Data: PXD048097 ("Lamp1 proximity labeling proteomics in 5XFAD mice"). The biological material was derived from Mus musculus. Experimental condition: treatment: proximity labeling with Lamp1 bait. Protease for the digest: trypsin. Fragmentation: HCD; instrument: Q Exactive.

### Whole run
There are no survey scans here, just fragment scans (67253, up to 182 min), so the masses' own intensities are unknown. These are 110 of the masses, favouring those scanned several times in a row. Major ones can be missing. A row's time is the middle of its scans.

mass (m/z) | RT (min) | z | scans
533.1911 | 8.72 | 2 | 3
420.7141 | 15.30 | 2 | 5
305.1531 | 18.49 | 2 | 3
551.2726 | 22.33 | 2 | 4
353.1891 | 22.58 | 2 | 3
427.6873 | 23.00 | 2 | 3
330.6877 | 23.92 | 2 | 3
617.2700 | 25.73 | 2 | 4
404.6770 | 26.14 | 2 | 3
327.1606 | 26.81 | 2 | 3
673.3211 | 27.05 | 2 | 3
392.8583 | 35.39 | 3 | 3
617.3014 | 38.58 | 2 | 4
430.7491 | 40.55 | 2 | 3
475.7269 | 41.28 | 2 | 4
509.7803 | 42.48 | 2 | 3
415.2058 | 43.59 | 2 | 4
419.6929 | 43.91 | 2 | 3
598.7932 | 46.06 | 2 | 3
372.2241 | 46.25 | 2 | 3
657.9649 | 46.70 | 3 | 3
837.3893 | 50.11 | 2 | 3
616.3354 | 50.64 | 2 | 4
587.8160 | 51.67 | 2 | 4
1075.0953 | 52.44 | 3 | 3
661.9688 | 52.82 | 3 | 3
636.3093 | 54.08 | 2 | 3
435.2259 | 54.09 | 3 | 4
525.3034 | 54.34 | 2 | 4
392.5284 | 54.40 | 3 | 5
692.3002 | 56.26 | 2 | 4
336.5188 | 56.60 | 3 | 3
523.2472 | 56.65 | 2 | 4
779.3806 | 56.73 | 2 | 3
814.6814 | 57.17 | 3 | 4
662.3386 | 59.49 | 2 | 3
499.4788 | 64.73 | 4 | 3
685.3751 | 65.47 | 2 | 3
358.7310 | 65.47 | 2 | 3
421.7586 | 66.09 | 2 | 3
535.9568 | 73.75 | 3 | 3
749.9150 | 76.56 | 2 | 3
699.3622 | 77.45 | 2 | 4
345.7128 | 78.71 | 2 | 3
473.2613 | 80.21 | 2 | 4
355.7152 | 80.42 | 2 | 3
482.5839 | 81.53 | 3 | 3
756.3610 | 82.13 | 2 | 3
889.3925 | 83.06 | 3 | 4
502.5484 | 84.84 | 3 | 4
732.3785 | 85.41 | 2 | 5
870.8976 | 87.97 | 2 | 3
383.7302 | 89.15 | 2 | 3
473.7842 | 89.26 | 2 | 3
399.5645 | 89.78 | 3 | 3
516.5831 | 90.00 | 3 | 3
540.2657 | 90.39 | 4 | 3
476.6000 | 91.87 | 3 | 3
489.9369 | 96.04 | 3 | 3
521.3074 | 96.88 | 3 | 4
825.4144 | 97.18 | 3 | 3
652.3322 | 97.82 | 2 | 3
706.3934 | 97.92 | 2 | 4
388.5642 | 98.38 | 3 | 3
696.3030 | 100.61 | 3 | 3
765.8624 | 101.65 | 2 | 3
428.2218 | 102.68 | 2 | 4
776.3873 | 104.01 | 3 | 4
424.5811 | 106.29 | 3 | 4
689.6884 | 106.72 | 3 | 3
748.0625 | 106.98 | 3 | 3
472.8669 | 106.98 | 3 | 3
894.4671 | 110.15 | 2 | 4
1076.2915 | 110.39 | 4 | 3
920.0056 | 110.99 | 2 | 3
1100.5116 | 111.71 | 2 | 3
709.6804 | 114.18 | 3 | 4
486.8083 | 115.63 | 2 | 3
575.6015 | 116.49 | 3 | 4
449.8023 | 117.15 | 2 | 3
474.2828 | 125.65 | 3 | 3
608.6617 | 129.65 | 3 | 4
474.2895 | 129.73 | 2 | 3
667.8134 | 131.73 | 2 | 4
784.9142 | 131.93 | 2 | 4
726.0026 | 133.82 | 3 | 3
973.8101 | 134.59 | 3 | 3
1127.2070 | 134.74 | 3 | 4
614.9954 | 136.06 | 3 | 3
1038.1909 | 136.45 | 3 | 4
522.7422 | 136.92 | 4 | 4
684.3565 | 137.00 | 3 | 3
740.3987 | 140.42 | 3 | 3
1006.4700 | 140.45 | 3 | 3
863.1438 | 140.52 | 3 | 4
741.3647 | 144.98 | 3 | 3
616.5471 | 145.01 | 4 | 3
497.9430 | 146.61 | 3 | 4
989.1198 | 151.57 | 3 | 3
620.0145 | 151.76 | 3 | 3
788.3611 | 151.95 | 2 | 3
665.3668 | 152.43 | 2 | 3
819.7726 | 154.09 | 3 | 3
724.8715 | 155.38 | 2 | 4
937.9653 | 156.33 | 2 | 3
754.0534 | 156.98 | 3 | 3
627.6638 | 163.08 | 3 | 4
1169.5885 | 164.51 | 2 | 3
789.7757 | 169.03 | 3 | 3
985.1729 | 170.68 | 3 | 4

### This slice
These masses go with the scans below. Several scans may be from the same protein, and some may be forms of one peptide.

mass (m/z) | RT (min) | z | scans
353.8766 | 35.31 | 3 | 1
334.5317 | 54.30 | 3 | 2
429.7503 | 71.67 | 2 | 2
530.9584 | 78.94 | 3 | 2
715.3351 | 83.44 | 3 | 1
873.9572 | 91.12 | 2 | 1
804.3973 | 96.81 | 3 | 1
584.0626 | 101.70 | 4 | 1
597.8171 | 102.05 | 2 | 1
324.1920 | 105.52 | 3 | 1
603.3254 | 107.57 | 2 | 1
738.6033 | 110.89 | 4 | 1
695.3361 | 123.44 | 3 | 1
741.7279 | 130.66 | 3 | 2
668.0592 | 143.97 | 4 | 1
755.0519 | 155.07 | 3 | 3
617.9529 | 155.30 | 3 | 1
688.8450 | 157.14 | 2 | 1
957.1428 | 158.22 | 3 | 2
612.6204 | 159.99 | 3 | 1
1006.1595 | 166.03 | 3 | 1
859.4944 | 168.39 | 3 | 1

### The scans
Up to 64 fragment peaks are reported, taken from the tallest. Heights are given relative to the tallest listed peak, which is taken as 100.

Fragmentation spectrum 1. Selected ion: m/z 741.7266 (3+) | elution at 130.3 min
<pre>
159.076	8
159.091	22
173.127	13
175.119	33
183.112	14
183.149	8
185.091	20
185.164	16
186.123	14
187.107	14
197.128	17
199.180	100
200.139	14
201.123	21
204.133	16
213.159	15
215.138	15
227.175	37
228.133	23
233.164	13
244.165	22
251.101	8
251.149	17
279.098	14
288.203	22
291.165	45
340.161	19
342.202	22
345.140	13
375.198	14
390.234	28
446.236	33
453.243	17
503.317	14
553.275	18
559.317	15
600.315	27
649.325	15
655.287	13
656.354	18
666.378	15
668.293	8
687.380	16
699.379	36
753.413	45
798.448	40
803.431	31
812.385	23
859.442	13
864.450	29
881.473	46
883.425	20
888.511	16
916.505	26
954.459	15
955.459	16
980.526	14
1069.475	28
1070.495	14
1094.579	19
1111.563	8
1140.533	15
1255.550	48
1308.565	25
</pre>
Putative peptide: TTHLFVVTTENVQSYIVSGK
Match confidence: 0.99
Runners-up: none
Source protein: Vacuolar protein sorting-associated protein 11 homolog (Vps11, Q91W86)
Identified fragments: b2-H2O 185.091, y2-H2O 186.123, y2-NH3 187.107, y2 204.133, y3 291.165, b3 340.161, TEN internal 345.140, y4 390.234, b4 453.243, y5 503.317, b5 600.315, y6 666.378, b6 699.379, y7 753.413, b7 798.448, y15-H2O++ 803.431, y8-NH3 864.450, y8 881.473, y10 1094.579, b10-H2O 1111.563

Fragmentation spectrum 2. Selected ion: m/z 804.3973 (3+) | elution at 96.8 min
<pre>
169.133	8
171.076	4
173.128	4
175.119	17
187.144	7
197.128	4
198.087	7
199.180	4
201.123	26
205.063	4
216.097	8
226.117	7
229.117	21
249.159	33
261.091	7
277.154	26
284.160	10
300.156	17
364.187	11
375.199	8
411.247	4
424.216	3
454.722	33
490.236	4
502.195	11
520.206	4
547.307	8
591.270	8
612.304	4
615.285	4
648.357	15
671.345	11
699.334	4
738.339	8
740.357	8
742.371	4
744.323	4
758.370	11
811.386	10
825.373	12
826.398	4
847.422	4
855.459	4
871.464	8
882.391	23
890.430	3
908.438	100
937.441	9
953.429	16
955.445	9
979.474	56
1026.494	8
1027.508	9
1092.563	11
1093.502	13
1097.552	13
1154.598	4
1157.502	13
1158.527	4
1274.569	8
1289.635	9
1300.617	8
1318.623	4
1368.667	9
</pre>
Putative peptide: DIAITSDKPAAAVGM(ox)AGSFTDAER at M+1
Match confidence: 0.90
Runners-up: none
Source protein: Kinesin-1 heavy chain (Kif5b, Q61768)
Identified fragments: y1 175.119, AGS-H2O internal 198.087, a2 201.123, AGS internal 216.097, b2 229.117, b3 300.156, y3 375.199, y5 591.270, y6 738.339, y7 825.373, y8 882.391, y9 953.429, b12 1154.598, y11 1157.502

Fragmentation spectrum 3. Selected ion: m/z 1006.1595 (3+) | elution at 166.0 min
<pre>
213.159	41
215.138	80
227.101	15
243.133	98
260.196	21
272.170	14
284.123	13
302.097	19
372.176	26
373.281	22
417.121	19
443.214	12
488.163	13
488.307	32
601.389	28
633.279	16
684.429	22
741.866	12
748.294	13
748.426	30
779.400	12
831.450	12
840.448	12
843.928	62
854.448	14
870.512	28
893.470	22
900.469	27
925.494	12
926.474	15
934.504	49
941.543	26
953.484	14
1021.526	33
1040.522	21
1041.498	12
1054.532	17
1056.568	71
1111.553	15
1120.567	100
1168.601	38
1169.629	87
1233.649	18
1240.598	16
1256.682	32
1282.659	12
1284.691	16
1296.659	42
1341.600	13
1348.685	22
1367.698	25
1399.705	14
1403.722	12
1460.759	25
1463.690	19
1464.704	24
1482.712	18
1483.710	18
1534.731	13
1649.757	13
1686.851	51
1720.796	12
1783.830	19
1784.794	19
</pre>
Putative peptide: LEEASLLHQFQADADDIDAWM(ox)LDILK
Match confidence: 0.99
Runners-up: none
Source protein: Spectrin beta chain, non-erythrocytic 1 (Sptbn1, Q62261)
Identified fragments: a2 215.138, b2 243.133, y2 260.196, DAD internal 302.097, b3 372.176, y3 373.281, DADD internal 417.121, b4 443.214, y4 488.307, y5 601.389, y6-CH4SO 684.429, b13++ 741.866, y6 748.426, y7-CH4SO 870.512, b8 893.470, y7 934.504, y8-CH4SO 941.543, b9 1021.526, y9-CH4SO 1056.568, y9 1120.567, b10 1168.601, y10 1233.649, b11 1296.659, y11 1348.685, b12 1367.698, y12-CH4SO 1399.705, y12 1463.690, b13-H2O 1464.704, b13 1482.712, b13 iso1 1483.710, y13 1534.731, y14 1649.757, y15 1720.796, b16 1783.830

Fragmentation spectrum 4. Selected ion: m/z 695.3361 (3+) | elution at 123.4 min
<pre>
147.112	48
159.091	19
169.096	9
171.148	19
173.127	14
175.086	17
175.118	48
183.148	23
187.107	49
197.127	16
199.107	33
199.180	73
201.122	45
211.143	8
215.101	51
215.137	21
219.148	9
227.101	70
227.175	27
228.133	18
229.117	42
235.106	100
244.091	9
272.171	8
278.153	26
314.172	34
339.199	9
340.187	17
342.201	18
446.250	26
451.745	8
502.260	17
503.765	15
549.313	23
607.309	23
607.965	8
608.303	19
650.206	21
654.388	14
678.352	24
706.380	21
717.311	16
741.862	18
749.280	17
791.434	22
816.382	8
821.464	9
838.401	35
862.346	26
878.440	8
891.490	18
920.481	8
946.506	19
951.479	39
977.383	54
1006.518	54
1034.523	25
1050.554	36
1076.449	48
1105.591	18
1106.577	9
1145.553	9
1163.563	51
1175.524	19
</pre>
Putative peptide: DFPELTM(ox)EVDGKVESIMK
Match confidence: 0.90
Runners-up: none
Source protein: V-type proton ATPase catalytic subunit A (Atp6v1a, P50516)
Identified fragments: y1 147.112, a2 235.106, y2 278.153, PEL internal 340.187, y8++ 446.250, y9++ 503.765, y5 607.309, y16+++ 607.965, y6 706.380, PELTM(ox)E internal 717.311, y13++ 741.862, y8 891.490, y9 1006.518, y10 1105.591

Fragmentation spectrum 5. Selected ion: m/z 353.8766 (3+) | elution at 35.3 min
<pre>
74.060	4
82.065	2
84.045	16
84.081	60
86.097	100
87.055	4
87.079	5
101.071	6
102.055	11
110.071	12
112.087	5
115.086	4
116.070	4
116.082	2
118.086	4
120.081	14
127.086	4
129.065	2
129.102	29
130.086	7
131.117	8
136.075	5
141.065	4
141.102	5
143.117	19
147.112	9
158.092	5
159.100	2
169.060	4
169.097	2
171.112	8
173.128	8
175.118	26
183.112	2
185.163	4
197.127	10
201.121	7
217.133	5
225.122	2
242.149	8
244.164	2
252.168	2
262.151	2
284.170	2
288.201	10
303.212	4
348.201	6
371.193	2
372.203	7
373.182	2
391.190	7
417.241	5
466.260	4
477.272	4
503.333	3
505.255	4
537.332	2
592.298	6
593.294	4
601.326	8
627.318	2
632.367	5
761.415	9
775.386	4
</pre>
Putative peptide: KGIEESLKR
Match confidence: 0.99
Runners-up: none
Source protein: Hydroxyacyl-coenzyme A dehydrogenase, mitochondrial (Hadh, Q61425)
Identified fragments: imm E-H2O 84.045, imm K-NH3 84.081, imm L/I 86.097, imm E 102.055, imm R-NH3 112.087, b3-H2O++ 141.102, y1-NH3 158.092, b2-NH3 169.097, y1 175.118, y4++ 252.168, y2 303.212, parent-NH3+++ 348.201, y6-H2O++ 372.203, y8++ 466.260, y4 503.333, y5 632.367, y6 761.415

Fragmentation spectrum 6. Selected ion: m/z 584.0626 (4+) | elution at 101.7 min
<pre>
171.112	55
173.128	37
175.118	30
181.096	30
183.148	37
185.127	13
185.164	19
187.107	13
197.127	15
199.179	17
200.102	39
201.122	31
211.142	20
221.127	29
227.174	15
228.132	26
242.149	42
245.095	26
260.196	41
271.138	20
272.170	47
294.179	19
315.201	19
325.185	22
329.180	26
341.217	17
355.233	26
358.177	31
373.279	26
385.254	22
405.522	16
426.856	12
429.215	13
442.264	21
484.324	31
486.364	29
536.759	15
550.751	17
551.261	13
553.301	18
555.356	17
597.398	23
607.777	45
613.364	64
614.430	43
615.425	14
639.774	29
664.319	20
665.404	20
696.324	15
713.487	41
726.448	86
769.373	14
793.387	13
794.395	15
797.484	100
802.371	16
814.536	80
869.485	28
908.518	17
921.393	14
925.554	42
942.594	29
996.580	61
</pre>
Putative peptide: M(ox)PLATSTDHGHNLQTVQLLIK
Match confidence: 0.99
Runners-up: none
Source protein: Spectrin beta chain, non-erythrocytic 1 (Sptbn1, Q62261)
Identified fragments: b2-CH4SO 181.096, b2 245.095, y2 260.196, b3-CH4SO 294.179, QTV internal 329.180, VQL internal 341.217, QLL internal 355.233, b3 358.177, y3 373.279, b12+++ 426.856, b4 429.215, LQTV internal 442.264, y4 486.364, y5-NH3 597.398, b12++ 639.774, b13++ 696.324, y6 713.487, b8-CH4SO 769.373, y7 814.536, y8 942.594
Probable co-eluting peptide: AVAQALEVIPR, charge 2, m/z 583.85; its peaks: b2 171.112, y1 175.118, b3 242.149, y2 272.170, y3 385.254, y4 484.324, y5 613.364, y6 726.448, y7 797.484, y9 996.580

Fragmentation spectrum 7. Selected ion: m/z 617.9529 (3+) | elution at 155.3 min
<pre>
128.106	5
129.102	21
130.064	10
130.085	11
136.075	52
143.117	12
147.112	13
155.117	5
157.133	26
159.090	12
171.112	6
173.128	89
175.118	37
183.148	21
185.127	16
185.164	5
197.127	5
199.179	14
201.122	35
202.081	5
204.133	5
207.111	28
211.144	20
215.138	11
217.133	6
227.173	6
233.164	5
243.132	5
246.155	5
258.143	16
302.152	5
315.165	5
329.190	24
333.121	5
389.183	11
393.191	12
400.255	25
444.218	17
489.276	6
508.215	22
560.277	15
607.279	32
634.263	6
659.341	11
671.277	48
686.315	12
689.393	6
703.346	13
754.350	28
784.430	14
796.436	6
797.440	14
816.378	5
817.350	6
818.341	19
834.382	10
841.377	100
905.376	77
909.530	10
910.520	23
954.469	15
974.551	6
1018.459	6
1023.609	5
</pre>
Putative peptide: TVGMLSNMISFYDM(ox)AR
Match confidence: 0.99
Runners-up: none
Source protein: V-type proton ATPase catalytic subunit A (Atp6v1a, P50516)
Identified fragments: imm Y 136.075, a2 173.128, y1 175.118, b2 201.122, SN internal 202.081, y2 246.155, b3 258.143, GML internal 302.152, LSN internal 315.165, y3-CH4SO 329.190, SNM internal 333.121, b4 389.183, y3 393.191, y4-CH4SO 444.218, y4 508.215, y5-CH4SO 607.279, y5 671.277, b7-NH3 686.315, b7 703.346, y6-CH4SO 754.350, b8-NH3 817.350, y6 818.341, b8 834.382, y7-CH4SO 841.377, y7 905.376, y8 1018.459

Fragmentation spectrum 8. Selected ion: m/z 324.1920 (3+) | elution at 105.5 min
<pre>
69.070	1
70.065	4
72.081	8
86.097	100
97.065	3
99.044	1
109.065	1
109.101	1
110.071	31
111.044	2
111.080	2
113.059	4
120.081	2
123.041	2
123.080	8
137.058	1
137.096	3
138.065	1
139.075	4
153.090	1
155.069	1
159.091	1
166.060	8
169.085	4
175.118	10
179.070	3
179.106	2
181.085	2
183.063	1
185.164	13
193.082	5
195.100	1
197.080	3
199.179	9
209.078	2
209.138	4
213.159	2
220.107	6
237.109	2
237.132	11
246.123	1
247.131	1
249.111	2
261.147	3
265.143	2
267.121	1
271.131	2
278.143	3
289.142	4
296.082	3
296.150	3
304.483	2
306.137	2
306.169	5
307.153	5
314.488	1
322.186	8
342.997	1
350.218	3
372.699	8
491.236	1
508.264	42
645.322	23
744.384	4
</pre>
Putative peptide: LIVHWFR
Match confidence: 0.99
Runners-up: none
Source protein: Vacuolar protein sorting-associated protein 11 homolog (Vps11, Q91W86)
Identified fragments: imm V 72.081, imm L/I 86.097, imm H 110.071, imm F 120.081, imm W 159.091, y1 175.118, IV-CO internal 185.164, a2 199.179, VH-CO internal 209.138, IV internal 213.159, VH internal 237.132, y3-NH3++ 246.123, y2 322.186, IVH internal 350.218, y5++ 372.699, y3-NH3 491.236, y3 508.264, y4 645.322, y5 744.384

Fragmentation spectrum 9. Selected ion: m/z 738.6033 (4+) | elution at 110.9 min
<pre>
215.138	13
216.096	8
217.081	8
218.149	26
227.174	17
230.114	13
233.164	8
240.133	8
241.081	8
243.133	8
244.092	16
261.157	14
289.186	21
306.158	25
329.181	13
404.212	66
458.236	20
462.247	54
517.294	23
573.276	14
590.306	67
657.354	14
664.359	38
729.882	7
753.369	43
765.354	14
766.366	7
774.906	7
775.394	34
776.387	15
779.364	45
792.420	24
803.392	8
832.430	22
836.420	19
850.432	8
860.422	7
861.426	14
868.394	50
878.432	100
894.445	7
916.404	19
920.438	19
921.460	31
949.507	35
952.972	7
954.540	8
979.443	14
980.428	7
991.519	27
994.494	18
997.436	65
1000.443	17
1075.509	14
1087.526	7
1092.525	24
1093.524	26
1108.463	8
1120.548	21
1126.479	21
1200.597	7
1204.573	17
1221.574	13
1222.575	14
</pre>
Putative peptide: LLTQHENIKNEIDNYEEDYQK(fo)MR
Match confidence: 0.90
Runners-up: none
Source protein: Spectrin beta chain, non-erythrocytic 1 (Sptbn1, Q62261)
Identified fragments: b2 227.174, y2 306.158, y3 462.247, y4-NH3 573.276, y4 590.306, y5 753.369, b13++ 774.906, b7 836.420, y6 868.394, b8 949.507, y7 997.436, y8-H2O 1108.463, y8 1126.479

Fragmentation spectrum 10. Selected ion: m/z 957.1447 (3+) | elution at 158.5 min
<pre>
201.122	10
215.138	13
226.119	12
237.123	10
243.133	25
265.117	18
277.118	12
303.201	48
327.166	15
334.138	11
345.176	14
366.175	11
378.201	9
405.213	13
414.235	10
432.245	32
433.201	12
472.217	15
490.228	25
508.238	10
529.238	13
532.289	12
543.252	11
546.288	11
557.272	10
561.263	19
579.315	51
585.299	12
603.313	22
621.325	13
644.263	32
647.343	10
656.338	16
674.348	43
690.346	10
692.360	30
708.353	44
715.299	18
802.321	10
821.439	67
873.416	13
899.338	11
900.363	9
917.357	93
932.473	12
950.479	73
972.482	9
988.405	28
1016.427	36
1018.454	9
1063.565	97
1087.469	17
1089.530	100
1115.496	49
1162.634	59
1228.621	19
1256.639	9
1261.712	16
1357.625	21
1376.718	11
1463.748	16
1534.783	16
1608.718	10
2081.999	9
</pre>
Putative peptide: GSVTYIAPPGNYDASDVVLELEFEGVK
Match confidence: 0.99
Runners-up: none
Source protein: V-type proton ATPase catalytic subunit A (Atp6v1a, P50516)
Identified fragments: VT internal 201.122, LE-CO internal 215.138, b3-H2O 226.119, TY-CO internal 237.123, LE internal 243.133, TY internal 265.117, EF internal 277.118, y3 303.201, b4-H2O 327.166, FEG internal 334.138, b4 345.176, PPGN internal 366.175, TYI internal 378.201, y4-H2O 414.235, y4 432.245, b5-H2O 490.228, b5 508.238, PPGNY internal 529.238, y9++ 532.289, y5 579.315, b6-H2O 603.313, b6 621.325, PPGNYD internal 644.263, b7-H2O 674.348, y6-H2O 690.346, b7 692.360, y6 708.353, y7 821.439, y8-H2O 932.473, y8 950.479, y9 1063.565, y20++ 1089.530, y10 1162.634, y11 1261.712, y12 1376.718, y13 1463.748, y14 1534.783, b16 1608.718

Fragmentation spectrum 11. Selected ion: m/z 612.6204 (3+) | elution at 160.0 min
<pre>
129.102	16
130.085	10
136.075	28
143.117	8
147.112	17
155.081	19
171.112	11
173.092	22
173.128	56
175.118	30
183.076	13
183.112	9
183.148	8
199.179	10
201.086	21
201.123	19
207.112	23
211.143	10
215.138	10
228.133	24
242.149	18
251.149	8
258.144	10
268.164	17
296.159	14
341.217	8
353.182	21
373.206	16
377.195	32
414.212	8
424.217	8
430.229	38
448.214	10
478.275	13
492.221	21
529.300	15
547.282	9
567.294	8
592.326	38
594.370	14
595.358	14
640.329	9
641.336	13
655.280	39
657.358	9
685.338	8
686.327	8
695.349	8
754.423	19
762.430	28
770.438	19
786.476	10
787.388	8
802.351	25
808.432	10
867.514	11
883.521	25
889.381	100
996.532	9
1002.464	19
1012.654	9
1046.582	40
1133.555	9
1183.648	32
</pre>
Against scan 7, the neutral mass is about 16.00 Da lighter. Shared peaks include that scan's b2, b3 and y1. Shifted by that mass: scan 7's y3 to 377.195, y4 to 492.221, y5 to 655.280, y6 to 802.351, y7 to 889.381.
Putative peptide: TVGMLSNMISFYDMAR
Match confidence: 0.99
Runners-up: none
Source protein: V-type proton ATPase catalytic subunit A (Atp6v1a, P50516)
Identified fragments: imm Y 136.075, a2 173.128, y1 175.118, b2-H2O 183.112, b2 201.123, b3 258.144, y3 377.195, y4 492.221, y5 655.280, b7-H2O 685.338, y6 802.351, y7 889.381, y8 1002.464
Probable co-eluting peptide: EAIGAVIHYLLQVGPEK, charge 3, m/z 613.01; its peaks: y1 147.112, b2 201.086, y3 373.206, y4 430.229, y6 657.358, y7 770.438, y8 883.521, y9 1046.582, y10 1183.648

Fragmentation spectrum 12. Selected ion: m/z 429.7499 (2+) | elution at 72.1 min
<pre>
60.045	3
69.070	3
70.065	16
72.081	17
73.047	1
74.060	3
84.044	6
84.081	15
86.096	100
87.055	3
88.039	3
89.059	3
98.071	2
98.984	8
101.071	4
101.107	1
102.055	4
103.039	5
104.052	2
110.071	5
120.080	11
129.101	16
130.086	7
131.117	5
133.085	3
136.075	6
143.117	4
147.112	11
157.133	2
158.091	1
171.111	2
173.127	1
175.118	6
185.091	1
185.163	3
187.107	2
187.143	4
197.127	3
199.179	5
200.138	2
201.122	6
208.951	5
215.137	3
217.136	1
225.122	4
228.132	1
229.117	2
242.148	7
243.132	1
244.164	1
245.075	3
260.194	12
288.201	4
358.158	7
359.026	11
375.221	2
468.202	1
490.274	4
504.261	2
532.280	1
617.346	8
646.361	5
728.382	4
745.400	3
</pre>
Putative peptide: IQLEDIK
Match confidence: 0.95
Runners-up: LQIEDLK (prob. 0.05)
Source protein: Vacuolar protein sorting-associated protein 11 homolog (Vps11, Q91W86)
Identified fragments (best match): imm E-H2O 84.044, imm K-NH3 84.081, imm L/I 86.096, imm D 88.039, imm Q 101.071, imm K 101.107, imm E 102.055, y1-H2O 129.101, y1-NH3 130.086, y1 147.112, b2-NH3 225.122, b2 242.148, y2 260.194, LED internal 358.158, y3 375.221, y4 504.261, y5 617.346, y6-NH3 728.382, y6 745.400

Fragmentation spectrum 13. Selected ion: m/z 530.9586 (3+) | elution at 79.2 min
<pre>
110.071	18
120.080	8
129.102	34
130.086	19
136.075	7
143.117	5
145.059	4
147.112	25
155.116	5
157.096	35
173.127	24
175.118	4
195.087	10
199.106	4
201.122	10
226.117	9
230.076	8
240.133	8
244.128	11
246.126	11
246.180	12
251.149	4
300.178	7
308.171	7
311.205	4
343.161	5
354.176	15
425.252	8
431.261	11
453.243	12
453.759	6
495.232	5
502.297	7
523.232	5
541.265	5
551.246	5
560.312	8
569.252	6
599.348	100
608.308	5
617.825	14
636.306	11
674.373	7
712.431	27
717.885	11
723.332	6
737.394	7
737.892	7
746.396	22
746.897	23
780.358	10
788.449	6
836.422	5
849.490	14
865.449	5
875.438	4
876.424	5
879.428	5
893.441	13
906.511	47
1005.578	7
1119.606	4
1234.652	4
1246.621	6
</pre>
Putative peptide: VGSLDNVGHLPAGGAVK
Match confidence: 0.99
Runners-up: none
Source protein: Microtubule-associated protein 4 (Map4, P27546)
Identified fragments: imm H 110.071, a2 129.102, y1-NH3 130.086, GS internal 145.059, y1 147.112, b2 157.096, SL-CO internal 173.127, GH internal 195.087, SL internal 201.122, b3-H2O 226.117, DN internal 230.076, b3 244.128, y2 246.180, HL internal 251.149, y7++ 300.178, GHL internal 308.171, LDN internal 343.161, PAGGA internal 354.176, y9++ 425.252, y5 431.261, PAGGAV internal 453.243, y10++ 453.759, y6 502.297, y12++ 560.312, b6-NH3 569.252, y7 599.348, y13++ 617.825, y14++ 674.373, y8 712.431, y15++ 717.885, y16-H2O++ 737.394, y16-H2O++ iso1 737.892, y16++ 746.396, y16++ iso1 746.897, y9 849.490, b9 879.428, y10 906.511, y11 1005.578, y13 1234.652

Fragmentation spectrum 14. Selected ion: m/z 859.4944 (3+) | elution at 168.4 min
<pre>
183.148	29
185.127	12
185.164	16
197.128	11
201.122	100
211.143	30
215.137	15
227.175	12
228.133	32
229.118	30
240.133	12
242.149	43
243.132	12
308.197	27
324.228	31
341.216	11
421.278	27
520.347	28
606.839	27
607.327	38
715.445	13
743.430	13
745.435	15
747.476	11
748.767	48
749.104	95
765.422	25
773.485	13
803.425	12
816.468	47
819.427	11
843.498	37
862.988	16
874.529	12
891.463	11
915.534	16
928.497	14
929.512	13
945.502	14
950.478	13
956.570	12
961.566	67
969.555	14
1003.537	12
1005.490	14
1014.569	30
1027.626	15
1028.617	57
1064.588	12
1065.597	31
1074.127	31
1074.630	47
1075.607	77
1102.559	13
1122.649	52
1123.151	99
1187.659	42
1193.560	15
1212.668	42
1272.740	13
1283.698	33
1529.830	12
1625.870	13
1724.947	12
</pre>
Putative peptide: SLMPPLLVVQTLAHNSTATLSIIR at M+1
Match confidence: 0.90
Runners-up: none
Source protein: Vacuolar protein sorting-associated protein 11 homolog (Vps11, Q91W86)
Identified fragments: b2 201.122, PPL internal 308.197, PLL internal 324.228, PPLL internal 421.278, PPLLV internal 520.347, y11++ 606.839, y21+++ 748.767, y21+++ iso1 749.104, y7 773.485, y16++ 862.988, y8 874.529, b18-H2O++ 928.497, y9 961.566, y20-NH3++ 1065.597, y20++ 1074.127, y20++ iso1 1074.630, y10 1075.607, y21++ 1122.649, y21++ iso1 1123.151, y11 1212.668, y12 1283.698, y15 1625.870, y16 1724.947

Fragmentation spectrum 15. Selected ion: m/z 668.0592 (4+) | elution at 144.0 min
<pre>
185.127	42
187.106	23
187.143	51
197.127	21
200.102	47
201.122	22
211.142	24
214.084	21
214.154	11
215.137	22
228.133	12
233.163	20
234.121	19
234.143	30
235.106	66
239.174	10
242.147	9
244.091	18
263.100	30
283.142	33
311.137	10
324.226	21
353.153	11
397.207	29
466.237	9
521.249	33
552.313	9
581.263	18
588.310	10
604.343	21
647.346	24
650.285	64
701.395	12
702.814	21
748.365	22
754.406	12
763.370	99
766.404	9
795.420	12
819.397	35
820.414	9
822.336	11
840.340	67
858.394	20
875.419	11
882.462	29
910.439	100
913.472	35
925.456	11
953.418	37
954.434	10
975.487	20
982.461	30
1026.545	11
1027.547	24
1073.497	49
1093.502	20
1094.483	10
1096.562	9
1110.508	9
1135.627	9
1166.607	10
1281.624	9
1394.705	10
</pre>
Putative peptide: SQHLDSDGLAQIFM(ox)QYGDHLYSK
Match confidence: 0.90
Runners-up: none
Source protein: Vacuolar protein sorting-associated protein 11 homolog (Vps11, Q91W86)
Identified fragments: y2 234.143, GLA internal 242.147, b3 353.153, y3 397.207, b4 466.237, b5 581.263, y5 647.346, b6-H2O 650.285, y11++ 702.814, y7 819.397, b8-H2O 822.336, b8 840.340, b9 953.418, b17++ 954.434, y8 982.461, y9-NH3 1093.502, y9 1110.508
Probable co-eluting peptide: TSLHIVDFLVQNSGNLDK, charge 3, m/z 667.35; its peaks: b5 552.313, b7 766.404, y8 875.419, b8 913.472

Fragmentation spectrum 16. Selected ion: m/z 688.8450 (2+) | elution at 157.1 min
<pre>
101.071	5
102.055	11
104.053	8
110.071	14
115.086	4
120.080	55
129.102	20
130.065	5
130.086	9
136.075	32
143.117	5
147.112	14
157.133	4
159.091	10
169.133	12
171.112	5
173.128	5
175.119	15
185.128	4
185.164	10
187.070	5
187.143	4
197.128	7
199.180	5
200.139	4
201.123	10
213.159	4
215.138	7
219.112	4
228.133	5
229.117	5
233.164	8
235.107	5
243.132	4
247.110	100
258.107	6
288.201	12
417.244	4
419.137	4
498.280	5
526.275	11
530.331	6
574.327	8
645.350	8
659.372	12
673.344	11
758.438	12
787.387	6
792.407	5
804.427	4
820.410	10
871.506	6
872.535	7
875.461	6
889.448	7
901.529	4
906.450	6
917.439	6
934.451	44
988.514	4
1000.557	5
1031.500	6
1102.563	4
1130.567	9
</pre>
Putative peptide: FAGLHFFNPVPM
Match confidence: 0.99
Runners-up: none
Source protein: Hydroxyacyl-coenzyme A dehydrogenase, mitochondrial (Hadh, Q61425)
Identified fragments: imm M 104.053, imm H 110.071, imm F 120.080, GL-CO internal 143.117, PV-CO internal 169.133, GL internal 171.112, PV internal 197.128, b2 219.112, y2 247.110, a5 498.280, b5 526.275, a6 645.350, b6 673.344, b7 820.410, b8 934.451, b9 1031.500, b10 1130.567

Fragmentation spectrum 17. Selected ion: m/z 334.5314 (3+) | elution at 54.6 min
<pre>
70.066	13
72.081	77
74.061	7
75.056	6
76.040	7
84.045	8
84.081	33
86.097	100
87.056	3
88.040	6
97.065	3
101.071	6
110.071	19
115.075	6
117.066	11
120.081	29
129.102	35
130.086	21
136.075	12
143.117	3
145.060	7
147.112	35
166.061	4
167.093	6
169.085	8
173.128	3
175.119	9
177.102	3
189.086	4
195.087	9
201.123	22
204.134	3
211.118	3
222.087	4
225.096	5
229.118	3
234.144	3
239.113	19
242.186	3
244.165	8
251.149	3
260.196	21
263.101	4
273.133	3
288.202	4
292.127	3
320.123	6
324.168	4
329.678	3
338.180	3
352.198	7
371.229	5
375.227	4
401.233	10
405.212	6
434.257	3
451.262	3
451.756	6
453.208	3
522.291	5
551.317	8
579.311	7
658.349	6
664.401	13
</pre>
Putative peptide: VTHLYQLK
Match confidence: 0.99
Runners-up: none
Source protein: Vacuolar protein sorting-associated protein 11 homolog (Vps11, Q91W86)
Identified fragments: imm V 72.081, y1++ 74.061, imm Q-NH3 84.045, imm K-NH3 84.081, imm L/I 86.097, imm Q 101.071, imm H 110.071, y1-H2O 129.102, y1-NH3 130.086, imm Y 136.075, y1 147.112, a2 173.128, b2 201.123, TH-CO internal 211.118, TH internal 239.113, y2-H2O 242.186, HL internal 251.149, y2 260.196, YQ internal 292.127, b3 338.180, THL internal 352.198, y3-NH3 371.229, y6++ 401.233, LYQ internal 405.212, b4 451.262, y7++ 451.756, y4 551.317, y5 664.401

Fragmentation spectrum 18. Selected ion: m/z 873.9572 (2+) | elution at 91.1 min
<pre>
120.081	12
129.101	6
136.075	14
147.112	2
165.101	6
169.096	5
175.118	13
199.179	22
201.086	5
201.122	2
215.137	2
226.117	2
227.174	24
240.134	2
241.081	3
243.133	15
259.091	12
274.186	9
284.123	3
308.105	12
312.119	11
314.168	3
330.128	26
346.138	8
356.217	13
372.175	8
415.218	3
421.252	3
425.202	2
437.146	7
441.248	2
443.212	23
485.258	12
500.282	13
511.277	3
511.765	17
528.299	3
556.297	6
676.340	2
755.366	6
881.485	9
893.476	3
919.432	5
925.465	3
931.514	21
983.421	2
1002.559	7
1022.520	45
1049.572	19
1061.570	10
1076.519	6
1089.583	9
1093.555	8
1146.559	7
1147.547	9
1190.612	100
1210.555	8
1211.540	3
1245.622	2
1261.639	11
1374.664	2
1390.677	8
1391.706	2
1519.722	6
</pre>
Putative peptide: ELLEAC(cam)RNGDVSRVK at M+1
Match confidence: 0.35
Runners-up: anything else (prob. 0.65)
Source protein: Poly [ADP-ribose] polymerase tankyrase-1 (Tnks, Q6PFX9), if the peptide is right
Identified fragments: y1-H2O 129.101, y1 147.112, a2 215.137, b2 243.133, LEA internal 314.168, b3 356.217, b4 485.258, a5 528.299, b5 556.297, y10 1190.612, y11 1261.639, y12 1390.677

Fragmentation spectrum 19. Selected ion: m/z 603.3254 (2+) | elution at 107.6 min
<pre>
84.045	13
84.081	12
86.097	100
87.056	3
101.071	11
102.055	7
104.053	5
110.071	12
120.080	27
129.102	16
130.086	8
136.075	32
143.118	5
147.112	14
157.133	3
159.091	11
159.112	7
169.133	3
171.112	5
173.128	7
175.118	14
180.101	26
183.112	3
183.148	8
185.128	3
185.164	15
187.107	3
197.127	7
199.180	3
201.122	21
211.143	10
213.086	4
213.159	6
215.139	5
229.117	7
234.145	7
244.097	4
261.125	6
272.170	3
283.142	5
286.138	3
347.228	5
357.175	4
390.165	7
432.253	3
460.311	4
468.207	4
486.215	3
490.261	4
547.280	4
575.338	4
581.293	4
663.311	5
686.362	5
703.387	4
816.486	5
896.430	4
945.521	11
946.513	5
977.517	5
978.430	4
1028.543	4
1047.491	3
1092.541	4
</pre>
Putative peptide: IM(ox)ELQDILSK
Match confidence: 0.99
Runners-up: none
Source protein: Protein kinase C-binding protein NELL2 (Nell2, Q61220)
Identified fragments: imm E-H2O 84.045, imm K-NH3 84.081, imm L/I 86.097, imm Q 101.071, imm E 102.055, imm M 104.053, y1-H2O 129.102, y1-NH3 130.086, y1 147.112, b2-CH4SO 197.127, y2 234.145, b2 261.125, y3 347.228, LQD internal 357.175, b3 390.165, y4 460.311, ELQD internal 486.215, y5 575.338, y6-NH3 686.362, y6 703.387, y7 816.486, y8 945.521, y9 1092.541

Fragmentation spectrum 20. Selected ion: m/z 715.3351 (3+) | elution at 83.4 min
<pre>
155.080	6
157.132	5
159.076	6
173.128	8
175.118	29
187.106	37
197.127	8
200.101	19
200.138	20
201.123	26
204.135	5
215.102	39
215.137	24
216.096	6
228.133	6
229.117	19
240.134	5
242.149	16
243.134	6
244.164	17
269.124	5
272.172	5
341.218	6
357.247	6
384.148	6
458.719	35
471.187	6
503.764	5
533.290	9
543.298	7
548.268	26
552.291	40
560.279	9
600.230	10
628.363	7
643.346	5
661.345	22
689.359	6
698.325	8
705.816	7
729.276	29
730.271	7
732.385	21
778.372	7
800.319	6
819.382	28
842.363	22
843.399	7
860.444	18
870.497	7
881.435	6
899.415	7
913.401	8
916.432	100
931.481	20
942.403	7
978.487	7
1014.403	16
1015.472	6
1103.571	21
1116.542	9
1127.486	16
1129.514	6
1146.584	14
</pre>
Putative peptide: DVAPPM(ox)EEEIVPGNDTTSPK at M+2
Match confidence: 0.85
Runners-up: anything else (prob. 0.15)
Source protein: Microtubule-associated protein 4 (Map4, P27546)
Identified fragments: a2 187.106, b2 215.102, y2 244.164, PGN internal 269.124, PGND internal 384.148, y9++ 458.719, PPM(ox)E internal 471.187, y5 533.290, PPM(ox)EE internal 600.230, PPM(ox)EEE internal 729.276, y8 819.382, y9 916.432, b9 1014.403, b10 1127.486

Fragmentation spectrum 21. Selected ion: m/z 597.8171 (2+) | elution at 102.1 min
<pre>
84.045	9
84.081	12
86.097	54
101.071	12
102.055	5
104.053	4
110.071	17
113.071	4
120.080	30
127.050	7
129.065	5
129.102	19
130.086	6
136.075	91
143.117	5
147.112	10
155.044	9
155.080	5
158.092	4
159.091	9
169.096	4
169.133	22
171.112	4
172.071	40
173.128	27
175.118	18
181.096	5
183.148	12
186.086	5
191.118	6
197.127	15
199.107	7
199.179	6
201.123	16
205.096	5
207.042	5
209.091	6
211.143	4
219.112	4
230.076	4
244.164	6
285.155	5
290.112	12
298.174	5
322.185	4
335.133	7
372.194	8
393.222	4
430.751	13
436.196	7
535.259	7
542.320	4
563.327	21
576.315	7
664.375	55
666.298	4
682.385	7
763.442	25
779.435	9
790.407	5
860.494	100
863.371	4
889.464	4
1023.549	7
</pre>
Putative peptide: GNYPVTGLAFR
Match confidence: 0.99
Runners-up: none
Source protein: Vacuolar protein sorting-associated protein 11 homolog (Vps11, Q91W86)
Identified fragments: imm L/I 86.097, imm F 120.080, imm Y 136.075, GL-CO internal 143.117, b2-NH3 155.044, y1-NH3 158.092, PV-CO internal 169.133, GL internal 171.112, b2 172.071, VT-CO internal 173.128, y1 175.118, AF-CO internal 191.118, PV internal 197.127, VT internal 201.123, AF internal 219.112, PVT internal 298.174, y2 322.185, b3 335.133, y3 393.222, y8++ 430.751, y5 563.327, y6 664.375, y7 763.442, y8 860.494, y9 1023.549

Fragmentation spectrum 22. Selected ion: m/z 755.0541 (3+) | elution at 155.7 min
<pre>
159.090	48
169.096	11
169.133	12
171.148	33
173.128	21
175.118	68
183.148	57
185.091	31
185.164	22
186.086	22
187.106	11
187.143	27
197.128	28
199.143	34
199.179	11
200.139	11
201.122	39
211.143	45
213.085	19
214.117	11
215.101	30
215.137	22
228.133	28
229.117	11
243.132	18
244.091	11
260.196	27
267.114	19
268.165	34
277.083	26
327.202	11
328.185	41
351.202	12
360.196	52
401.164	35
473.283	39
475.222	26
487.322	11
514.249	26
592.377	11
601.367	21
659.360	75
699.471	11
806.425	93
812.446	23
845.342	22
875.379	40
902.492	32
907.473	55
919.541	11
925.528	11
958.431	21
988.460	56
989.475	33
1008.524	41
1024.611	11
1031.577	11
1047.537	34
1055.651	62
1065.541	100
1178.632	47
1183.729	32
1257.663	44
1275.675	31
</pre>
Putative peptide: VVEM(ox)PSTDLPLGTTFWLGQR
Match confidence: 0.99
Runners-up: none
Source protein: Protein kinase C-binding protein NELL2 (Nell2, Q61220)
Identified fragments: imm W 159.090, a2 171.148, y1 175.118, LP-CO internal 183.148, PS internal 185.091, GQ internal 186.086, b2 199.143, VE-CO internal 201.122, LP internal 211.143, VE internal 229.117, PLG internal 268.165, EM(ox) internal 277.083, b3 328.185, y3 360.196, PSTD internal 401.164, y4 473.283, b4 475.222, PSTDL internal 514.249, y5 659.360, y6 806.425, b8 875.379, y7 907.473, b9 988.460, y8 1008.524, y9-H2O 1047.537, y9 1065.541, y10 1178.632, y11-H2O 1257.663, y11 1275.675

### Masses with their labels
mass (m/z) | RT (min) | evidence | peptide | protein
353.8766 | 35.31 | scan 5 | KGIEESLKR | Hadh
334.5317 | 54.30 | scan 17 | VTHLYQLK | Vps11
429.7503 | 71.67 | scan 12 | IQLEDIK | Vps11
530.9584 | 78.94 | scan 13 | VGSLDNVGHLPAGGAVK | Map4
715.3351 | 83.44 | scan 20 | DVAPPM(ox)EEEIVPGNDTTSPK at M+2 | Map4
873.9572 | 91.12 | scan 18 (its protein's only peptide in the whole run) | ELLEAC(cam)RNGDVSRVK at M+1 (only a guess) | Tnks, if the peptide is right (rests on one peptide)
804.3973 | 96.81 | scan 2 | DIAITSDKPAAAVGM(ox)AGSFTDAER at M+1 | Kif5b
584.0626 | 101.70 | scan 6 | M(ox)PLATSTDHGHNLQTVQLLIK | Sptbn1
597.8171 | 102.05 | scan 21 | GNYPVTGLAFR | Vps11
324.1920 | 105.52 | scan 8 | LIVHWFR | Vps11
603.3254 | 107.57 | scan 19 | IM(ox)ELQDILSK | Nell2
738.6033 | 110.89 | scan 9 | LLTQHENIKNEIDNYEEDYQK(fo)MR | Sptbn1
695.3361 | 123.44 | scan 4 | DFPELTM(ox)EVDGKVESIMK | Atp6v1a
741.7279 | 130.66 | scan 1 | TTHLFVVTTENVQSYIVSGK | Vps11
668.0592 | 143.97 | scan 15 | SQHLDSDGLAQIFM(ox)QYGDHLYSK | Vps11
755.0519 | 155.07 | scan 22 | VVEM(ox)PSTDLPLGTTFWLGQR | Nell2
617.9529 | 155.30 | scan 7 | TVGMLSNMISFYDM(ox)AR | Atp6v1a
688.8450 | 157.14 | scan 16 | FAGLHFFNPVPM | Hadh
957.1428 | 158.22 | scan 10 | GSVTYIAPPGNYDASDVVLELEFEGVK | Atp6v1a
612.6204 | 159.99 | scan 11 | TVGMLSNMISFYDMAR | Atp6v1a
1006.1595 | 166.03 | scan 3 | LEEASLLHQFQADADDIDAWM(ox)LDILK | Sptbn1
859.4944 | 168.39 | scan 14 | SLMPPLLVVQTLAHNSTATLSIIR at M+1 | Vps11

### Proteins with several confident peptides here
- Scans 1, 8, 12, 14, 15, 17 and 21: 7 peptides of Vacuolar protein sorting-associated protein 11 homolog (Vps11, Q91W86). These scans cover residues 87-94, 185-195, 200-219, 274-280, 379-401, 518-524 and 749-772 of its 941 residues.
- Scans 3, 6 and 9: 3 peptides of Spectrin beta chain, non-erythrocytic 1 (Sptbn1, Q62261). These scans cover residues 740-765, 1100-1122 and 1505-1525 of its 2363 residues.
- Scans 4, 7, 10 and 11: 3 peptides of V-type proton ATPase catalytic subunit A (Atp6v1a, P50516). These scans cover residues 174-200, 290-307 and 537-552 of its 617 residues.
- Scans 5 and 16: 2 peptides of Hydroxyacyl-coenzyme A dehydrogenase, mitochondrial (Hadh, Q61425). These scans cover residues 68-76 and 166-177 of its 314 residues.
- Scans 13 and 20: 2 peptides of Microtubule-associated protein 4 (Map4, P27546). These scans cover residues 328-347 and 1044-1060 of its 1125 residues.
- Scans 19 and 22: 2 peptides of Protein kinase C-binding protein NELL2 (Nell2, Q61220). These scans cover residues 178-197 and 244-253 of its 819 residues.